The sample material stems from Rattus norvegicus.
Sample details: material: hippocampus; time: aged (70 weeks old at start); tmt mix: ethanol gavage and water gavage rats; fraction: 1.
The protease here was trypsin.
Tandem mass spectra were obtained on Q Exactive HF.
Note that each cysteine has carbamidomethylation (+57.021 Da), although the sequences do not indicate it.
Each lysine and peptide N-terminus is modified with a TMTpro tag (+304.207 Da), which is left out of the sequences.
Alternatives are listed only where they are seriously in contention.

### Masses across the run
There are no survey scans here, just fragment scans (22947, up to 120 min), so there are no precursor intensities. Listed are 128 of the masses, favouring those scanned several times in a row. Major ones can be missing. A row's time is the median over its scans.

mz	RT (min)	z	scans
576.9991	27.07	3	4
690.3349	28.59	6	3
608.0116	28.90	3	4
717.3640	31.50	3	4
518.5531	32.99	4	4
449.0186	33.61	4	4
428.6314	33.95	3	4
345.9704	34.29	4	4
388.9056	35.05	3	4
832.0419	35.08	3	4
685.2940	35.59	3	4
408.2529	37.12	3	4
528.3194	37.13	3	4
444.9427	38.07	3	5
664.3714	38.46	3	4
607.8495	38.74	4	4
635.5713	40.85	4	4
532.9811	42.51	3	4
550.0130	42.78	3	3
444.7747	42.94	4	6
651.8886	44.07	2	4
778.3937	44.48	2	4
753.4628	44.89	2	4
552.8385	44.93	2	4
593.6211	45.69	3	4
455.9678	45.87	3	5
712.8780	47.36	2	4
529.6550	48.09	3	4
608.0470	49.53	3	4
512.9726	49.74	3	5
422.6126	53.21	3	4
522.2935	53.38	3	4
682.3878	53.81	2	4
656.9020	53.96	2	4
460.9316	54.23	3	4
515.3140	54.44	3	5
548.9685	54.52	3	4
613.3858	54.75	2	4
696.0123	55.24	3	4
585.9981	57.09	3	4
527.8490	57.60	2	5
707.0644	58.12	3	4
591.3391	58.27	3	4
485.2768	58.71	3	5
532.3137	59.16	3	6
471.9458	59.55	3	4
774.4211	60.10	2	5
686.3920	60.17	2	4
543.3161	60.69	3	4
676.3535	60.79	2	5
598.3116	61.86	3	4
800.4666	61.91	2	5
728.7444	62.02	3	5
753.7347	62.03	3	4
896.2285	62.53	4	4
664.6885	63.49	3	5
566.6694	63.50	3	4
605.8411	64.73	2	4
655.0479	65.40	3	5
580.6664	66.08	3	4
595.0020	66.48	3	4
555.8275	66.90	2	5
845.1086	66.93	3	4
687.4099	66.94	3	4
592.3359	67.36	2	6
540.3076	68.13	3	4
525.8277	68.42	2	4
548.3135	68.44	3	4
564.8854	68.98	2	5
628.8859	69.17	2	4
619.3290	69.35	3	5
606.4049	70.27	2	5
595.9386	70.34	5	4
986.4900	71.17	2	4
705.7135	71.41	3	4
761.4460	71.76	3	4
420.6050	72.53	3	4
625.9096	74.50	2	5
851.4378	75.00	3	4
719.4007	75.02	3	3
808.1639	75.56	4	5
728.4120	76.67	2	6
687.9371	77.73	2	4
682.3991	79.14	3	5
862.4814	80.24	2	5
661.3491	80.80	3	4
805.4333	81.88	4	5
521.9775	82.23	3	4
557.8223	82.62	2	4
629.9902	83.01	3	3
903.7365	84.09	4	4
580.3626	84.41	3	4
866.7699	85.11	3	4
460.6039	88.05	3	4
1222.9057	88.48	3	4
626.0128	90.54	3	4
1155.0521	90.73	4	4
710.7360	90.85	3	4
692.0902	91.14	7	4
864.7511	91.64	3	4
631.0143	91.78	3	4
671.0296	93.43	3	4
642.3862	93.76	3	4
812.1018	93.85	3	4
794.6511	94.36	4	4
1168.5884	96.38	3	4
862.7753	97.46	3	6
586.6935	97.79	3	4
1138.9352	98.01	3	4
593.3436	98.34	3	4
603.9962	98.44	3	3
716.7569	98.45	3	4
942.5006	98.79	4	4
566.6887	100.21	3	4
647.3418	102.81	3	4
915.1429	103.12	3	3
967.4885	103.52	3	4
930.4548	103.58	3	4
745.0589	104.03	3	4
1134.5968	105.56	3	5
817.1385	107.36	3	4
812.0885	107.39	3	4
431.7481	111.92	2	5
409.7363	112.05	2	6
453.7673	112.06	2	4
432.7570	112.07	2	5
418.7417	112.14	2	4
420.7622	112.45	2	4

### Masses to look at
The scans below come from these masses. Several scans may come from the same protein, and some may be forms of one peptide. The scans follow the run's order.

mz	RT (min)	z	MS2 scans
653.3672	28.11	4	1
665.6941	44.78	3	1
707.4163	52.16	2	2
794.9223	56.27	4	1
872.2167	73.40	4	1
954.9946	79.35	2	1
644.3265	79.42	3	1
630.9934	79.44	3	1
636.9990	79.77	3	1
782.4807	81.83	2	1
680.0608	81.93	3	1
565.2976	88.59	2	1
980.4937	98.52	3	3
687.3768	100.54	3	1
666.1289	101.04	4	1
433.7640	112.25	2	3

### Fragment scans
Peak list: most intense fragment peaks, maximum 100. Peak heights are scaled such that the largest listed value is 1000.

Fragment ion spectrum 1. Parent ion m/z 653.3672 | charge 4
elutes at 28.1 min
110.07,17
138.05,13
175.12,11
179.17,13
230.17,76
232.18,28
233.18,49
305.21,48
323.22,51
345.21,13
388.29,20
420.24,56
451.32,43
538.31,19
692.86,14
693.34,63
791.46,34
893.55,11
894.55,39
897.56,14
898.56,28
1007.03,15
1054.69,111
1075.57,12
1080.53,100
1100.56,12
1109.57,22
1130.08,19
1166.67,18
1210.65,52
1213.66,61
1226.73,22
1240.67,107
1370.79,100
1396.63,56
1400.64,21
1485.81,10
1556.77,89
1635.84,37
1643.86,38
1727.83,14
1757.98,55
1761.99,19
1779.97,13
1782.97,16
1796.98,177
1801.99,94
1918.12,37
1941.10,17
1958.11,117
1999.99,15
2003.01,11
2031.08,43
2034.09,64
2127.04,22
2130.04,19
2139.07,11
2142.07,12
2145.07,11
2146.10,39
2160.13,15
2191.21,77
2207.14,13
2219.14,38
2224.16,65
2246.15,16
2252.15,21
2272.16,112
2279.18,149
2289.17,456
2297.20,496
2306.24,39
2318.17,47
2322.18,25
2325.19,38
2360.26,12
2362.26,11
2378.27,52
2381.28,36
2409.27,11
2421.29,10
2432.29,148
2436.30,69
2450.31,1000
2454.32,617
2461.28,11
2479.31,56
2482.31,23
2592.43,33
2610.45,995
Peak identities: 451.32 [y1 +K]; 1054.69 [y4 +GNK]; 1226.73 [y6 +GD]; 1370.79 [y8 +GS]; 1485.81 [y9 +D]; 1918.12 [y10 +K]; 2191.21 [y13 +GTN(+0.98)]; 420.24 [b1 +D]; 693.34 [b4 +GTN(+0.98)]; 1240.67 [b6 +KD]; 692.86 [b8 2+ +GS]; 1556.77 [b10 +GD]; 1727.83 [b12 +GN]; 2160.13 [b13 +K]; 2610.45 [precursor]; 305.21 [cleaved tag]
Best hit: DGTN(+0.98)KDGSGDGNKK - 85%
Protein: ATP-dependent clpX-like chaperone, mitochondrial (Clpx, Q5U2U0)

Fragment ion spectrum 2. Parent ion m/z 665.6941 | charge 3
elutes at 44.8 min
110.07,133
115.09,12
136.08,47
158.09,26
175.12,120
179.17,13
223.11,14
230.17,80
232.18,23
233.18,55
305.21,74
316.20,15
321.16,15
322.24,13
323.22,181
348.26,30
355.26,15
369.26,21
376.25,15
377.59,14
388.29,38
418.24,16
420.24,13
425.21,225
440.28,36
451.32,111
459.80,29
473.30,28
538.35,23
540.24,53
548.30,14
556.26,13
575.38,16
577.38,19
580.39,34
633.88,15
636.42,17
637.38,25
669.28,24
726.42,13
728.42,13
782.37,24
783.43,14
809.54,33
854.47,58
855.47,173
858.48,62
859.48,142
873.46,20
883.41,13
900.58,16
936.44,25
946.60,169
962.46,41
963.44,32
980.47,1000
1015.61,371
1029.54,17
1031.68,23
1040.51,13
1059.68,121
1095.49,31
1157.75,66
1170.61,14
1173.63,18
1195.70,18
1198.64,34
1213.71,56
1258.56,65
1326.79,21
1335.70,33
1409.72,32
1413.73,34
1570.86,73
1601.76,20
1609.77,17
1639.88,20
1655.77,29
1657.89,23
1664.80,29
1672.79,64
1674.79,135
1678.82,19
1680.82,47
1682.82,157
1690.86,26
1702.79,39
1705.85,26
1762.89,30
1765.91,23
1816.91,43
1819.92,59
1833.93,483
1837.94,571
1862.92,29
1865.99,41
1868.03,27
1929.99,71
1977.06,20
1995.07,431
Peak identities: 175.12 [y1 +R]; 425.21 [y3 +SY]; 540.24 [y4 +D]; 669.28 [y5 +E]; 782.37 [y6 +I]; 883.41 [y7 +T]; 980.47 [y8 +P]; 1095.49 [y9 +D]; 1258.56 [y10 +Y]; 369.26 [b1 2+ +K]; 900.58 [b2 +Y]; 1015.61 [b3 +D]; 1213.71 [b5 +PT]; 1326.79 [b6 +I]; 728.42 [b7 2+ +E]; 1570.86 [b8 +D]; 1657.89 [b9 +S]; 158.09 [y1-NH3]; 321.16 [y2-NH3]; 962.46 [y8-H2O]; 963.44 [y8-NH3]; 1195.70 [b5-H2O]; 1639.88 [b9-H2O]; 1995.07 [precursor]; 556.26 [int(PTIED)]; 136.08 [Imm-Y]; 305.21 [cleaved tag]
Best hit: KYDPTIEDSYR - 99%
Protein: Ras-related protein Rap-1A (Rap1a, P62836) (or a close relative)

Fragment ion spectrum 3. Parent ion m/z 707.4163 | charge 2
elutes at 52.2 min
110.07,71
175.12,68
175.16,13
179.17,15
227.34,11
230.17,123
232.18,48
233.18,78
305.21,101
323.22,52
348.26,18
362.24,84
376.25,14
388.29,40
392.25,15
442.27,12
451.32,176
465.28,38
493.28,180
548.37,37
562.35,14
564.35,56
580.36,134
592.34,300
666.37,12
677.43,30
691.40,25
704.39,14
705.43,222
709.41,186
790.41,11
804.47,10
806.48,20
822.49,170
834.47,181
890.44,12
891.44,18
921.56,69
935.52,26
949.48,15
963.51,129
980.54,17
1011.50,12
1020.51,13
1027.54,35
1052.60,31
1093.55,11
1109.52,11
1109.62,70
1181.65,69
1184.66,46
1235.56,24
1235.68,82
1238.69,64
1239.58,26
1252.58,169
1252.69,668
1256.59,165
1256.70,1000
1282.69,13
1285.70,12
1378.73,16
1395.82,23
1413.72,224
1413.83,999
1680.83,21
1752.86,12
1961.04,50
Peak identities: 451.32 [y1 +K]; 580.36 [y2 +E]; 709.41 [y3 +E]; 822.49 [y4 +I]; 921.56 [y5 +V]; 1052.60 [y6 +M]; 362.24 [b1 +G]; 493.28 [b2 +M]; 592.34 [b3 +V]; 705.43 [b4 +I]; 834.47 [b5 +E]; 963.51 [b6 +E]; 562.35 [y2-H2O]; 691.40 [y3-H2O]; 804.47 [y4-H2O]; 465.28 [a2]; 564.35 [a3]; 677.43 [a4]; 806.48 [a5]; 935.52 [a6]; 1413.83 [precursor]; 305.21 [cleaved tag]
Best hit: GMVIEEK - 99%
Protein: Phosphopantothenate--cysteine ligase (Ppcs, D4A6X7)

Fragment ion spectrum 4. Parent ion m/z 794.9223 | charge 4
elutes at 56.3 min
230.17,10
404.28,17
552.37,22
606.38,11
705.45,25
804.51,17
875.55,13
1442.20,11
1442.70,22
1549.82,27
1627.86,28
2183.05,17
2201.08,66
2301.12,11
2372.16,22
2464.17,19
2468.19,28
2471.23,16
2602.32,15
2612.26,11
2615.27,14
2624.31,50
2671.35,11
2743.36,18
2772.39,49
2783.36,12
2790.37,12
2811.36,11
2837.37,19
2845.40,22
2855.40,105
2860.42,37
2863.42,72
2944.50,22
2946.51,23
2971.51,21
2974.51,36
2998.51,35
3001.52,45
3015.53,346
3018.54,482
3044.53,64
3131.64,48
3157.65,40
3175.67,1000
Peak identities: 552.37 [y2 +TK]; 1627.86 [y11]; 2201.08 [y17]; 404.28 [b1 +V]; 606.38 [b3 +TT]; 705.45 [b4 +V]; 804.51 [b5 +V]; 875.55 [b6 +A]; 1549.82 [b13]; 2183.05 [y17-H2O]
Best hit: VTTVVATPGQGPDRPQEVSYTDTK + a sodium ion in place of a proton (+21.982 Da) (site open) - 40%
Protein: Glycogen synthase kinase-3 beta (Gsk3b, P18266), if the peptide is right

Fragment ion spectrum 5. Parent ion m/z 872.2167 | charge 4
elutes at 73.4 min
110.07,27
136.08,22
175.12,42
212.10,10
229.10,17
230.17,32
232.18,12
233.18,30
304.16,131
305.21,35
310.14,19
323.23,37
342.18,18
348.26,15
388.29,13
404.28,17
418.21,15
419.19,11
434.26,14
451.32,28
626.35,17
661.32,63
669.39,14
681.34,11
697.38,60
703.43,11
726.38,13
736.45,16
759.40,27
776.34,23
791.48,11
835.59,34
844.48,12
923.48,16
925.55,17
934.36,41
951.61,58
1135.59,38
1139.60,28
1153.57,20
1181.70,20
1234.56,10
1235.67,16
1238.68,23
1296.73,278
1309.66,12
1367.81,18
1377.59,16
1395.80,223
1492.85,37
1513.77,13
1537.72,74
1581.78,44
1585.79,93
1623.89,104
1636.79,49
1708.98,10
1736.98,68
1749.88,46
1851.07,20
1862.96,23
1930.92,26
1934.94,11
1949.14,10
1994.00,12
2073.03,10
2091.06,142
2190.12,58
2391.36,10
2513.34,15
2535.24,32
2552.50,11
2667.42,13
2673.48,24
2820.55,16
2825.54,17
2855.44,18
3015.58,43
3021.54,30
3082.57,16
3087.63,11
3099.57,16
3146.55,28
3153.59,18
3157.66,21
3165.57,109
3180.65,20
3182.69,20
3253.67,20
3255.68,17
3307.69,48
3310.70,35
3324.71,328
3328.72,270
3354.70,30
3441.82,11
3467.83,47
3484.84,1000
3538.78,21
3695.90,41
Peak identities: none
Best hit: not identified

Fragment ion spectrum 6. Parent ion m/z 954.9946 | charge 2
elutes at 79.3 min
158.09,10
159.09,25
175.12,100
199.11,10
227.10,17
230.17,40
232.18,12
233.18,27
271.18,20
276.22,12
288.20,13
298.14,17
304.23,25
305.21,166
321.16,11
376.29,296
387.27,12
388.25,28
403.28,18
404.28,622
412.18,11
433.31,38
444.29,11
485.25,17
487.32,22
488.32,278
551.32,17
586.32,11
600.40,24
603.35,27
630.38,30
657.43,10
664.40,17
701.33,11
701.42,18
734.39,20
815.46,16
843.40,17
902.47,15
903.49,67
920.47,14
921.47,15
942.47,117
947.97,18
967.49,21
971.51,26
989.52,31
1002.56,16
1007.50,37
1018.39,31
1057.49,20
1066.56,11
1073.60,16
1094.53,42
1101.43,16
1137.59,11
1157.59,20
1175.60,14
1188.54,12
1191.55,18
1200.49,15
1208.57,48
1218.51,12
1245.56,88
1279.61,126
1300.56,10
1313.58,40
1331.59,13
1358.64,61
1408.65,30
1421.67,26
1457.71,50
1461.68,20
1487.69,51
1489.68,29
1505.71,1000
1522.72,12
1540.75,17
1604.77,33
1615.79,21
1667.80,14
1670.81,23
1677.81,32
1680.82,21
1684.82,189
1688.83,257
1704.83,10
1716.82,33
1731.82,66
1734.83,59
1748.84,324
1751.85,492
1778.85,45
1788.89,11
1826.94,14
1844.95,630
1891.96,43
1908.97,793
Peak identities: 175.12 [y1 +R]; 288.20 [y2 +I]; 387.27 [y3 +V]; 488.32 [y4 +T]; 603.35 [y5 +D]; 734.39 [y6 +M]; 920.47 [y7 +W]; 1007.50 [y8 +S]; 1094.53 [y9 +S]; 1208.57 [y10 +N]; 1279.61 [y11 +A]; 1408.65 [y12 +E]; 1505.71 [y13 +P]; 404.28 [b1 +V]; 630.38 [b3 +PE]; 701.42 [b4 +A]; 815.46 [b5 +N]; 989.52 [b7 +SS]; 1175.60 [b8 +W]; 1421.67 [b10 +MD]; 1522.72 [b11 +T]; 158.09 [y1-NH3]; 271.18 [y2-NH3]; 586.32 [y5-NH3]; 1191.55 [y10-NH3]; 1487.69 [y13-H2O]; 971.51 [b7-H2O]; 1157.59 [b8-H2O]; 376.29 [a1]; 1908.97 [precursor]; 199.11 [int(PE-CO)]; 227.10 [int(PE)]; 298.14 [int(PEA)]; 412.18 [int(PEAN)]; 159.09 [Imm-W]; 305.21 [cleaved tag]; 921.47 [y7 13C]
Best hit: VPEANSSWMDTVIR - 99%
Protein: Dihydrolipoyllysine-residue acetyltransferase component of pyruvate dehydrogenase complex, mitochondrial (Dlat, P08461)

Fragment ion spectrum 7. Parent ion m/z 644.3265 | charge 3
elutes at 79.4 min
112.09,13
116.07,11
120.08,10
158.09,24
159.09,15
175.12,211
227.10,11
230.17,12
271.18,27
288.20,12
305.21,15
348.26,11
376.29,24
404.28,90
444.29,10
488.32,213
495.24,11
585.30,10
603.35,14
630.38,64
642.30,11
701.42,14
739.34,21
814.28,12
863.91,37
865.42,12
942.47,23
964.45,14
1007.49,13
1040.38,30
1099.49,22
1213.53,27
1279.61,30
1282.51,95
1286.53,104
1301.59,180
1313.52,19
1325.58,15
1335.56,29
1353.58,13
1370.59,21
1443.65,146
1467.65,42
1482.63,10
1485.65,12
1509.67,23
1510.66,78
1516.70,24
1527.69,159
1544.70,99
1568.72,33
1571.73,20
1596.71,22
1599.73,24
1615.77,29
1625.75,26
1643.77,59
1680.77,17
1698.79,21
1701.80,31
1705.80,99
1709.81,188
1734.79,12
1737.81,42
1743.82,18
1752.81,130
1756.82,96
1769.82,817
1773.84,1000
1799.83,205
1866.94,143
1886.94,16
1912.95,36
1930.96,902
Peak identities: none
Best hit: not identified

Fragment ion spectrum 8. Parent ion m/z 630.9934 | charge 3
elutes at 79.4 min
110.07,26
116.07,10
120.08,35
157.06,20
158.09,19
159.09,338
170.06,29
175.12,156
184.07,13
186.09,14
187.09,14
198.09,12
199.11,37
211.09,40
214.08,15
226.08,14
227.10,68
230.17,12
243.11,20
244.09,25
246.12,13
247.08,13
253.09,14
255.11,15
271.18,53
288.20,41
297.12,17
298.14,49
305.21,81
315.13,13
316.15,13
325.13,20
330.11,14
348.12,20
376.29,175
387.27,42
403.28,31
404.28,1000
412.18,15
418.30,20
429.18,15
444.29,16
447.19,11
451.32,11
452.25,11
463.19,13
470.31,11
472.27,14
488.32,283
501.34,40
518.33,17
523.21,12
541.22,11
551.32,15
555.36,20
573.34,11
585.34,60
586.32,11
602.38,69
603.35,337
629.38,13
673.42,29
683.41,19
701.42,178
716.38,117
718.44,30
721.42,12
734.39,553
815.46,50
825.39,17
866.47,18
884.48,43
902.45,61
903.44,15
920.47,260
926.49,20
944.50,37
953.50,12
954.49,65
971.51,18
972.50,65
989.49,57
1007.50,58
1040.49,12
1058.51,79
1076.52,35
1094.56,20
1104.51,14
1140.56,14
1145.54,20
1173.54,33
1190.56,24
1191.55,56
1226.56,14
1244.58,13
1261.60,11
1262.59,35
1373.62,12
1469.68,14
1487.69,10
Relative to scan 6, this peptide measures about 18.02 Da lighter. The peaks in common include scan 6's y1, y2, y3, y4, y5, y6, y7 and y8. Shifted by that mass: scan 6's b7 to 971.51, y9 to 1076.52, y10 to 1190.56, y11 to 1261.60, y13 to 1487.69.
Peak identities: 175.12 [y1 +R]; 288.20 [y2 +I]; 387.27 [y3 +V]; 488.32 [y4 +T]; 603.35 [y5 +D]; 734.39 [y6 +M]; 920.47 [y7 +W]; 1007.50 [y8 +S]; 1076.52 [y9 +S(-18.01)]; 1190.56 [y10 +N]; 1261.60 [y11 +A]; 1487.69 [y13 +PE]; 404.28 [b1 +V]; 501.34 [b2 +P]; 701.42 [b4 +EA]; 815.46 [b5 +N]; 884.48 [b6 +S(-18.01)]; 971.51 [b7 +S]; 158.09 [y1-NH3]; 271.18 [y2-NH3]; 470.31 [y4-H2O]; 585.34 [y5-H2O]; 586.32 [y5-NH3]; 716.38 [y6-H2O]; 902.45 [y7-H2O]; 903.44 [y7-NH3]; 989.49 [y8-H2O]; 1058.51 [y9-H2O]; 1173.54 [y10-NH3]; 1244.58 [y11-NH3]; 1373.62 [y12-NH3]; 1469.68 [y13-H2O]; 683.41 [b4-H2O]; 866.47 [b6-H2O]; 953.50 [b7-H2O]; 954.49 [b7-NH3]; 1140.56 [b8-NH3]; 376.29 [a1]; 602.38 [a3]; 673.42 [a4]; 157.06 [int(S(-18.01)S)]; 184.07 [int(NS(-18.01))]; 186.09 [int(AN)]; 199.11 [int(PE-CO)]; 227.10 [int(PE)]; 247.08 [int(MD)]; 255.11 [int(ANS(-18.01))]; 297.12 [int(EAN-H2O)]; 298.14 [int(PEA)]; 315.13 [int(EAN)]; 316.15 [int(DTV)]; 330.11 [int(MDT-H2O)]; 348.12 [int(MDT)]; 412.18 [int(PEAN)]; 447.19 [int(MDTV)]; 159.09 [Imm-W]; 305.21 [cleaved tag]
Best hit: VPEANS(-18.01)SWMDTVIR - 90%
Protein: Dihydrolipoyllysine-residue acetyltransferase component of pyruvate dehydrogenase complex, mitochondrial (Dlat, P08461)

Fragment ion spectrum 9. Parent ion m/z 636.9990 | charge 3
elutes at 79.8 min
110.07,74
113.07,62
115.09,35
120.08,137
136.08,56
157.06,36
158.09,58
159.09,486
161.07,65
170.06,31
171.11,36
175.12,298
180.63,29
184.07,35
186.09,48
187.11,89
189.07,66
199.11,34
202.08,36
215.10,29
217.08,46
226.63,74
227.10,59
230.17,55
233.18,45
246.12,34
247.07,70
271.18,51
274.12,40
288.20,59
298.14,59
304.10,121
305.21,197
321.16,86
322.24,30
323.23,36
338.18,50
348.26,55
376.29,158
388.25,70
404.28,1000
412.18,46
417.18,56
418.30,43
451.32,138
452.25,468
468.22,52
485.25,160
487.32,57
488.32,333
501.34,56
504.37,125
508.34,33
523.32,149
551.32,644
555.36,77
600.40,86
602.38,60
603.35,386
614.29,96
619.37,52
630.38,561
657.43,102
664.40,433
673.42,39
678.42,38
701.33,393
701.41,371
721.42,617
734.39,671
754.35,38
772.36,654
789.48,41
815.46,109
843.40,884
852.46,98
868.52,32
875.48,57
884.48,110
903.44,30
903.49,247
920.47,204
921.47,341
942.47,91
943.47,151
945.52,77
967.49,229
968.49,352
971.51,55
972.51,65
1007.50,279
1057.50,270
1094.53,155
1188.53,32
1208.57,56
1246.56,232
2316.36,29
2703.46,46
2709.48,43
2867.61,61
The same neutral mass as scan 6, at another charge and at about the same time. Shared peaks include scan 6's y2, y4, y5, y6, y7, y8, y9 and y10.
Peak identities: 175.12 [y1 +R]; 288.20 [y2 +I]; 488.32 [y4 +TV]; 603.35 [y5 +D]; 734.39 [y6 +M]; 920.47 [y7 +W]; 1007.50 [y8 +S]; 1094.53 [y9 +S]; 1208.57 [y10 +N]; 404.28 [b1 +V]; 501.34 [b2 +P]; 630.38 [b3 +E]; 701.41 [b4 +A]; 815.46 [b5 +N]; 158.09 [y1-NH3]; 271.18 [y2-NH3]; 903.44 [y7-NH3]; 884.48 [b6-H2O]; 971.51 [b7-H2O]; 376.29 [a1]; 602.38 [a3]; 673.42 [a4]; 298.14 [int(PEA)]; 412.18 [int(PEAN)]; 159.09 [Imm-W]; 305.21 [cleaved tag]; 972.51 [b7-H2O 13C]
Best hit: VPEANSSWMDTVIR - 99%
Protein: Dihydrolipoyllysine-residue acetyltransferase component of pyruvate dehydrogenase complex, mitochondrial (Dlat, P08461)
Likely interfering peptide: M(+15.99)VIGMDVAASEFYR (3+), giving 338.18 [y2]; 485.25 [y3]; 551.32 [b2]; 614.29 [y4]; 664.40 [b3]; 701.33 [y5]; 721.42 [b4]; 772.36 [y6]; 843.40 [y7]; 852.46 [b5]; 942.47 [y8]; 967.49 [b6]; 1057.50 [y9]; 1188.53 [y10]

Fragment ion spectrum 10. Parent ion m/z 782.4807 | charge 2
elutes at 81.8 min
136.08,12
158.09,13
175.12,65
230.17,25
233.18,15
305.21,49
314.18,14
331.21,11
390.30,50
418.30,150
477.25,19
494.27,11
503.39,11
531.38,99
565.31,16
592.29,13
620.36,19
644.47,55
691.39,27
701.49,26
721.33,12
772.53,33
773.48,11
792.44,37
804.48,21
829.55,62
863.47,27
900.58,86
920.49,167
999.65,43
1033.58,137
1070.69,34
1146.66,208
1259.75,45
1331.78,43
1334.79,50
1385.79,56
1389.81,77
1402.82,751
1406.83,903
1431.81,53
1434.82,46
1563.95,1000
Peak identities: 175.12 [y1 +R]; 331.21 [y3 +GV]; 494.27 [y4 +Y]; 565.31 [y5 +A]; 792.44 [y8 +GAV]; 863.47 [y9 +A]; 920.49 [y10 +G]; 1033.58 [y11 +L]; 1146.66 [y12 +L]; 418.30 [b1 +L]; 531.38 [b2 +L]; 644.47 [b3 +L]; 701.49 [b4 +G]; 772.53 [b5 +A]; 829.55 [b6 +G]; 900.58 [b7 +A]; 999.65 [b8 +V]; 1070.69 [b9 +A]; 158.09 [y1-NH3]; 314.18 [y3-NH3]; 477.25 [y4-NH3]; 390.30 [a1]; 503.39 [a2]; 773.48 [precursor-H2O 2+]; 1563.95 [precursor]; 136.08 [Imm-Y]; 305.21 [cleaved tag]
Best hit: LLLGAGAVAYGVR - 99%
Protein: Prohibitin-2 (Phb2, Q5XIH7)

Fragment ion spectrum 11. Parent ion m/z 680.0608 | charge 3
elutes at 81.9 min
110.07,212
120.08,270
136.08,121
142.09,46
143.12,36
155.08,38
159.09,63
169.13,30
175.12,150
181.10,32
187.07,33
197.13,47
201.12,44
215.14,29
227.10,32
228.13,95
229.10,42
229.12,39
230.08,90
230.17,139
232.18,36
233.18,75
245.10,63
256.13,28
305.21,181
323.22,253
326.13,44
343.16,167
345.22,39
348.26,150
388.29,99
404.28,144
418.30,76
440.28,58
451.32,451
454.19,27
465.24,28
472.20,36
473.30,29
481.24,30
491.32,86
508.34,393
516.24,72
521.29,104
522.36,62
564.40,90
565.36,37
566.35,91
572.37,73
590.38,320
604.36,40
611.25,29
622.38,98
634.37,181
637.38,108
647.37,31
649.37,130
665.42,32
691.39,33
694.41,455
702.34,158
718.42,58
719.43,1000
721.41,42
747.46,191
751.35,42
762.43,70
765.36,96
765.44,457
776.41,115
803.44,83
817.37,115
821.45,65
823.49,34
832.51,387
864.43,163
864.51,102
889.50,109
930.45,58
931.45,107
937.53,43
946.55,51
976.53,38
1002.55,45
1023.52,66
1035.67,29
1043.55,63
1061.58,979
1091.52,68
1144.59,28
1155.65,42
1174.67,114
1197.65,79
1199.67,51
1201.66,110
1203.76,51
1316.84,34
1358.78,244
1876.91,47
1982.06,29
Peak identities: 451.32 [y1 +K]; 508.34 [y2 +G]; 637.38 [y3 +E]; 694.41 [y4 +G]; 765.44 [y5 +A]; 864.51 [y6 +V]; 404.28 [b1 +V]; 491.32 [b2 +S]; 590.38 [b3 +V]; 719.43 [b4 +E]; 832.51 [b5 +L]; 946.55 [b6 +N]; 1061.58 [b7 +D]; 1174.67 [b8 +L]; 473.30 [b2-H2O]; 572.37 [b3-H2O]; 187.07 [int(GE)]; 201.12 [int(VE-CO)]; 228.13 [int(LN)]; 229.12 [int(VE)]; 230.08 [int(ND)]; 343.16 [int(LND)]; 472.20 [int(ELND)]; 305.21 [cleaved tag]
Best hit: VSVELNDLVAGEGK - 99%
Protein: Solute carrier family 38 member 10 (Slc38a10, E9PT23)

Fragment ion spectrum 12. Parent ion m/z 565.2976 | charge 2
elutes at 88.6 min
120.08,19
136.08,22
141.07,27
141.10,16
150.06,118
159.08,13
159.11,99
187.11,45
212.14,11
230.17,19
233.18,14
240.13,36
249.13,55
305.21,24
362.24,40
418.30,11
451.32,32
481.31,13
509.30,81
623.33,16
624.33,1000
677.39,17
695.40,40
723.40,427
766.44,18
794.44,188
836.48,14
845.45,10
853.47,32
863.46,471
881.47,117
Peak identities: 150.06 [y1 +M]; 249.13 [y2 +V]; 362.24 [b1 +G]; 509.30 [b2 +F]; 624.33 [b3 +D]; 723.40 [b4 +V]; 794.44 [b5 +A]; 881.47 [b6 +S]; 863.46 [b6-H2O]; 481.31 [a2]; 695.40 [a4]; 766.44 [a5]; 853.47 [a6]; 141.07 [int(AS-H2O)]; 159.08 [int(AS)]; 159.11 [int(SV-CO)]; 187.11 [int(SV)]; 120.08 [Imm-F]; 305.21 [cleaved tag]
Best hit: GFDVASVM - 99%
Protein: Dihydrolipoyllysine-residue acetyltransferase component of pyruvate dehydrogenase complex, mitochondrial (Dlat, P08461)

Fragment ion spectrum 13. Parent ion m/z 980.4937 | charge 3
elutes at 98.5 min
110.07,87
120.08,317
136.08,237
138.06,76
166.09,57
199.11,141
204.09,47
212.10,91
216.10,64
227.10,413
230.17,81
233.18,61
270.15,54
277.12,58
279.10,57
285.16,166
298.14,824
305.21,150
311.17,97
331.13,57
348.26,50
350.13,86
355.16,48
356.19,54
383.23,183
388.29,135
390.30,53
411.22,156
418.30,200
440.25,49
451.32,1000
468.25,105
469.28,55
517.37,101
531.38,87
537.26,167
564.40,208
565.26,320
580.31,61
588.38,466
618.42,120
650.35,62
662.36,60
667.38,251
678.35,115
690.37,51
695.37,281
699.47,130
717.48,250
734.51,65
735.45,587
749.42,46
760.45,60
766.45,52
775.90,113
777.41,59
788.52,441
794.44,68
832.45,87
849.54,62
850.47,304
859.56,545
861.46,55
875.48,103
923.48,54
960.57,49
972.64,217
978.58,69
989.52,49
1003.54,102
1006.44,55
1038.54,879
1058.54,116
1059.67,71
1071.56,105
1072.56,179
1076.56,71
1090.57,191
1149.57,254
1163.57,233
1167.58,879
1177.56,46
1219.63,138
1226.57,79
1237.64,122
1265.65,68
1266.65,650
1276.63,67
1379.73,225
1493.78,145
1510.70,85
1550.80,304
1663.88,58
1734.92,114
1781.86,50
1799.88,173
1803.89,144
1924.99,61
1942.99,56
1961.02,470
Peak identities: 166.09 [y1 +F]; 418.30 [b1 +I]; 517.37 [b2 +V]; 618.42 [b3 +T]; 717.48 [b4 +V]; 788.52 [b5 +A]; 859.56 [b6 +A]; 972.64 [b7 +I]; 1059.67 [b8 +S]; 277.12 [y2-H2O]; 699.47 [b4-H2O]; 390.30 [a1]; 120.08 [Imm-F]; 305.21 [cleaved tag]
Best hit: IVTVAAISQDSNPATPNVSTNMEEF - 90%
Protein: RCG21090 (Sp4, F7FMI9)

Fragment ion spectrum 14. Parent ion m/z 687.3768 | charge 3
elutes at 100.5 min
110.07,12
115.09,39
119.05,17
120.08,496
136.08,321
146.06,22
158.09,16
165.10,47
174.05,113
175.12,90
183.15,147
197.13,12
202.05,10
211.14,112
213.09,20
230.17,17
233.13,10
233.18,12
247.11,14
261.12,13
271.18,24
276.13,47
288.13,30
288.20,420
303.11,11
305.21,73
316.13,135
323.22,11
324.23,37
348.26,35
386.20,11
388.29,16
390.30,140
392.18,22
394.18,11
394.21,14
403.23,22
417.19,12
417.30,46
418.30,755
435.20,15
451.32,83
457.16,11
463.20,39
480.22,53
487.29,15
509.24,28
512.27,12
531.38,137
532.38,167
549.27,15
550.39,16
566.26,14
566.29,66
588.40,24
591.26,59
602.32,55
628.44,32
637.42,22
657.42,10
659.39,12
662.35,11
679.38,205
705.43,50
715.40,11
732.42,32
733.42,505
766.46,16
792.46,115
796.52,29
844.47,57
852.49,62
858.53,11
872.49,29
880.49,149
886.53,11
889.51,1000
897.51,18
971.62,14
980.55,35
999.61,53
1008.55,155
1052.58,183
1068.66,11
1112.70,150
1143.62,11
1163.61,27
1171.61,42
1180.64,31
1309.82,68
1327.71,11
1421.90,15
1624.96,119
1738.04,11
Peak identities: 175.12 [y1 +R]; 288.20 [y2 +I]; 403.23 [y3 +D]; 566.29 [y4 +Y]; 679.38 [y5 +I]; 792.46 [y6 +I]; 889.51 [y7 +P]; 1052.58 [y8 +Y]; 1180.64 [y9 +Q]; 1327.71 [y10 +F]; 418.30 [b1 +I]; 733.42 [b3 +PW(+31.99)]; 880.49 [b4 +F]; 1008.55 [b5 +Q]; 1171.61 [b6 +Y]; 158.09 [y1-NH3]; 271.18 [y2-NH3]; 386.20 [y3-NH3]; 549.27 [y4-NH3]; 662.35 [y5-NH3]; 872.49 [y7-NH3]; 1163.61 [y9-NH3]; 715.40 [b3-H2O]; 390.30 [a1]; 705.43 [a3]; 852.49 [a4]; 980.55 [a5]; 1143.62 [a6]; 183.15 [int(PI-CO)]; 211.14 [int(PI)]; 233.13 [int(YP-CO)]; 261.12 [int(YP)]; 276.13 [int(FQ)]; 288.13 [int(PW(+31.99)-CO)]; 316.13 [int(PW(+31.99))]; 324.23 [int(PII)]; 392.18 [int(IYD)]; 463.20 [int(PW(+31.99)F)]; 487.29 [int(YPII)]; 591.26 [int(PW(+31.99)FQ)]; 602.32 [int(PIIYD)]; 120.08 [Imm-F]; 136.08 [Imm-Y]; 305.21 [cleaved tag]
Best hit: IPW(+31.99)FQYPIIYDIR - 90%
Protein: Prohibitin-2 (Phb2, Q5XIH7)

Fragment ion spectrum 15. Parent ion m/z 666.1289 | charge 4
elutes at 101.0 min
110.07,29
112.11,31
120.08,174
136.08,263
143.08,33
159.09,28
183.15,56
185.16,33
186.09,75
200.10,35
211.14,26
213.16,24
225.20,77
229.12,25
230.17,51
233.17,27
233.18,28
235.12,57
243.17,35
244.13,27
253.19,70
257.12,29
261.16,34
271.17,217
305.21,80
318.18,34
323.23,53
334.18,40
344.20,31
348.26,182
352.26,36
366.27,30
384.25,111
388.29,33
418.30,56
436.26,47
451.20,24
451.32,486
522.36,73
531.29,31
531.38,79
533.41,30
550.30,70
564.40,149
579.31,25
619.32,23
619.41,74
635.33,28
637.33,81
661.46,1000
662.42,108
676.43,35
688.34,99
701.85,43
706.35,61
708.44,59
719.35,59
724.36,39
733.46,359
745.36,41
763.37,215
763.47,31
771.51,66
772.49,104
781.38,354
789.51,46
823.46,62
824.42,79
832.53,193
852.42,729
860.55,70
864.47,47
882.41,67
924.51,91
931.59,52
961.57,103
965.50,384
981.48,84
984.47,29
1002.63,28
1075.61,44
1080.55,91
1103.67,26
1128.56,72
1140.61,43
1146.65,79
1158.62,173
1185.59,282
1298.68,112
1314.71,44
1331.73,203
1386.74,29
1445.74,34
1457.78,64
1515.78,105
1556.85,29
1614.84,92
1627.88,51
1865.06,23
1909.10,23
Peak identities: 451.32 [y1 +K]; 564.40 [y2 +L]; 661.46 [y3 +P]; 789.51 [y4 +Q]; 860.55 [y5 +A]; 931.59 [y6 +A]; 1002.63 [y7 +A]; 1103.67 [y8 +T]; 436.26 [b1 +M]; 550.30 [b3 +GG]; 637.33 [b4 +S]; 724.36 [b5 +S]; 781.38 [b6 +G]; 852.42 [b7 +A]; 965.50 [b8 +L]; 1128.56 [b9 +Y]; 1185.59 [b10 +G]; 1298.68 [b11 +L]; 1445.74 [b12 +F]; 771.51 [y4-H2O]; 772.49 [y4-NH3]; 619.32 [b4-H2O]; 706.35 [b5-H2O]; 763.37 [b6-H2O]; 824.42 [a7]; 143.08 [int(AA)]; 183.15 [int(PL-CO)]; 200.10 [int(AQ)]; 211.14 [int(PL)]; 233.17 [int(LF-CO)]; 244.13 [int(TAA)]; 261.16 [int(LF)]; 318.18 [int(GLF)]; 334.18 [int(LYG)]; 120.08 [Imm-F]; 136.08 [Imm-Y]; 305.21 [cleaved tag]
Best hit: MGGSSGALYGLFLTAAAQPLK - 99%
Protein: Triokinase/FMN cyclase (Tkfc, Q4KLZ6)

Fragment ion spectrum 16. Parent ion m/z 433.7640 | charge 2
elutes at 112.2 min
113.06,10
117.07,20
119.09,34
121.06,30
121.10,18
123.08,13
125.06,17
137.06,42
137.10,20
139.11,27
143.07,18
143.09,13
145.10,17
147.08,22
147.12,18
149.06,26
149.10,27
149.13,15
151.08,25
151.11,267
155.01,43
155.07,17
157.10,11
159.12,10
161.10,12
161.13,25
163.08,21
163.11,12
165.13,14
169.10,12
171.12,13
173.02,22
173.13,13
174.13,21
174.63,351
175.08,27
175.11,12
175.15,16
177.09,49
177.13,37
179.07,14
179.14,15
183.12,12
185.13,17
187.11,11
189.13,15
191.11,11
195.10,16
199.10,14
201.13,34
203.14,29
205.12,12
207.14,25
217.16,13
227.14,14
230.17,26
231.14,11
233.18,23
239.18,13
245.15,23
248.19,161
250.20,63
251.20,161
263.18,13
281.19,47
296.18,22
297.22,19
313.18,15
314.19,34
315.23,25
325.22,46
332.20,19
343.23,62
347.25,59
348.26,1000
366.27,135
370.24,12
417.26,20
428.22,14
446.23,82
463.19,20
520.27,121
Peak identities: none
Best hit: no reliable match

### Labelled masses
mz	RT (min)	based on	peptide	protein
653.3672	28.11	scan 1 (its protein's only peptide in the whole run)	DGTN(+0.98)KDGSGDGNKK	Clpx (rests on one peptide)
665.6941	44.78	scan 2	KYDPTIEDSYR	Rap1a (or a close relative)
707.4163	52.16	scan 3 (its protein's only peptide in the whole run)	GMVIEEK	Ppcs (rests on one peptide)
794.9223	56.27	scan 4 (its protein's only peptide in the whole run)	VTTVVATPGQGPDRPQEVSYTDTK plus a sodium ion in place of a proton (+21.982 Da), site not determined (only a guess)	Gsk3b, if the peptide is right (rests on one peptide)
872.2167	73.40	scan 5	unknown	-
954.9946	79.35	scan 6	VPEANSSWMDTVIR	Dlat
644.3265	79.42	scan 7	unknown	-
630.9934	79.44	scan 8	VPEANS(-18.01)SWMDTVIR	Dlat
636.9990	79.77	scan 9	VPEANSSWMDTVIR	Dlat
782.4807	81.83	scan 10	LLLGAGAVAYGVR	Phb2
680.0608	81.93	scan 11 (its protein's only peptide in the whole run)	VSVELNDLVAGEGK	Slc38a10 (rests on one peptide)
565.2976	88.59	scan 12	GFDVASVM	Dlat
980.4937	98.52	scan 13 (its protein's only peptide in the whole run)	IVTVAAISQDSNPATPNVSTNMEEF	Sp4 (rests on one peptide)
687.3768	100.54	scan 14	IPW(+31.99)FQYPIIYDIR	Phb2
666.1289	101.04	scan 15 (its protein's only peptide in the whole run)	MGGSSGALYGLFLTAAAQPLK	Tkfc (rests on one peptide)
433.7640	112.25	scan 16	unknown	-

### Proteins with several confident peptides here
- Scans 6, 8, 9 and 12: 2 peptides of Dihydrolipoyllysine-residue acetyltransferase component of pyruvate dehydrogenase complex, mitochondrial (Dlat, P08461). These scans cover residues 476-489 and 590-597 of its 632 residues.
- Scans 10 and 14: 2 peptides of Prohibitin-2 (Phb2, Q5XIH7). These scans cover residues 25-37 and 72-84 of its 299 residues.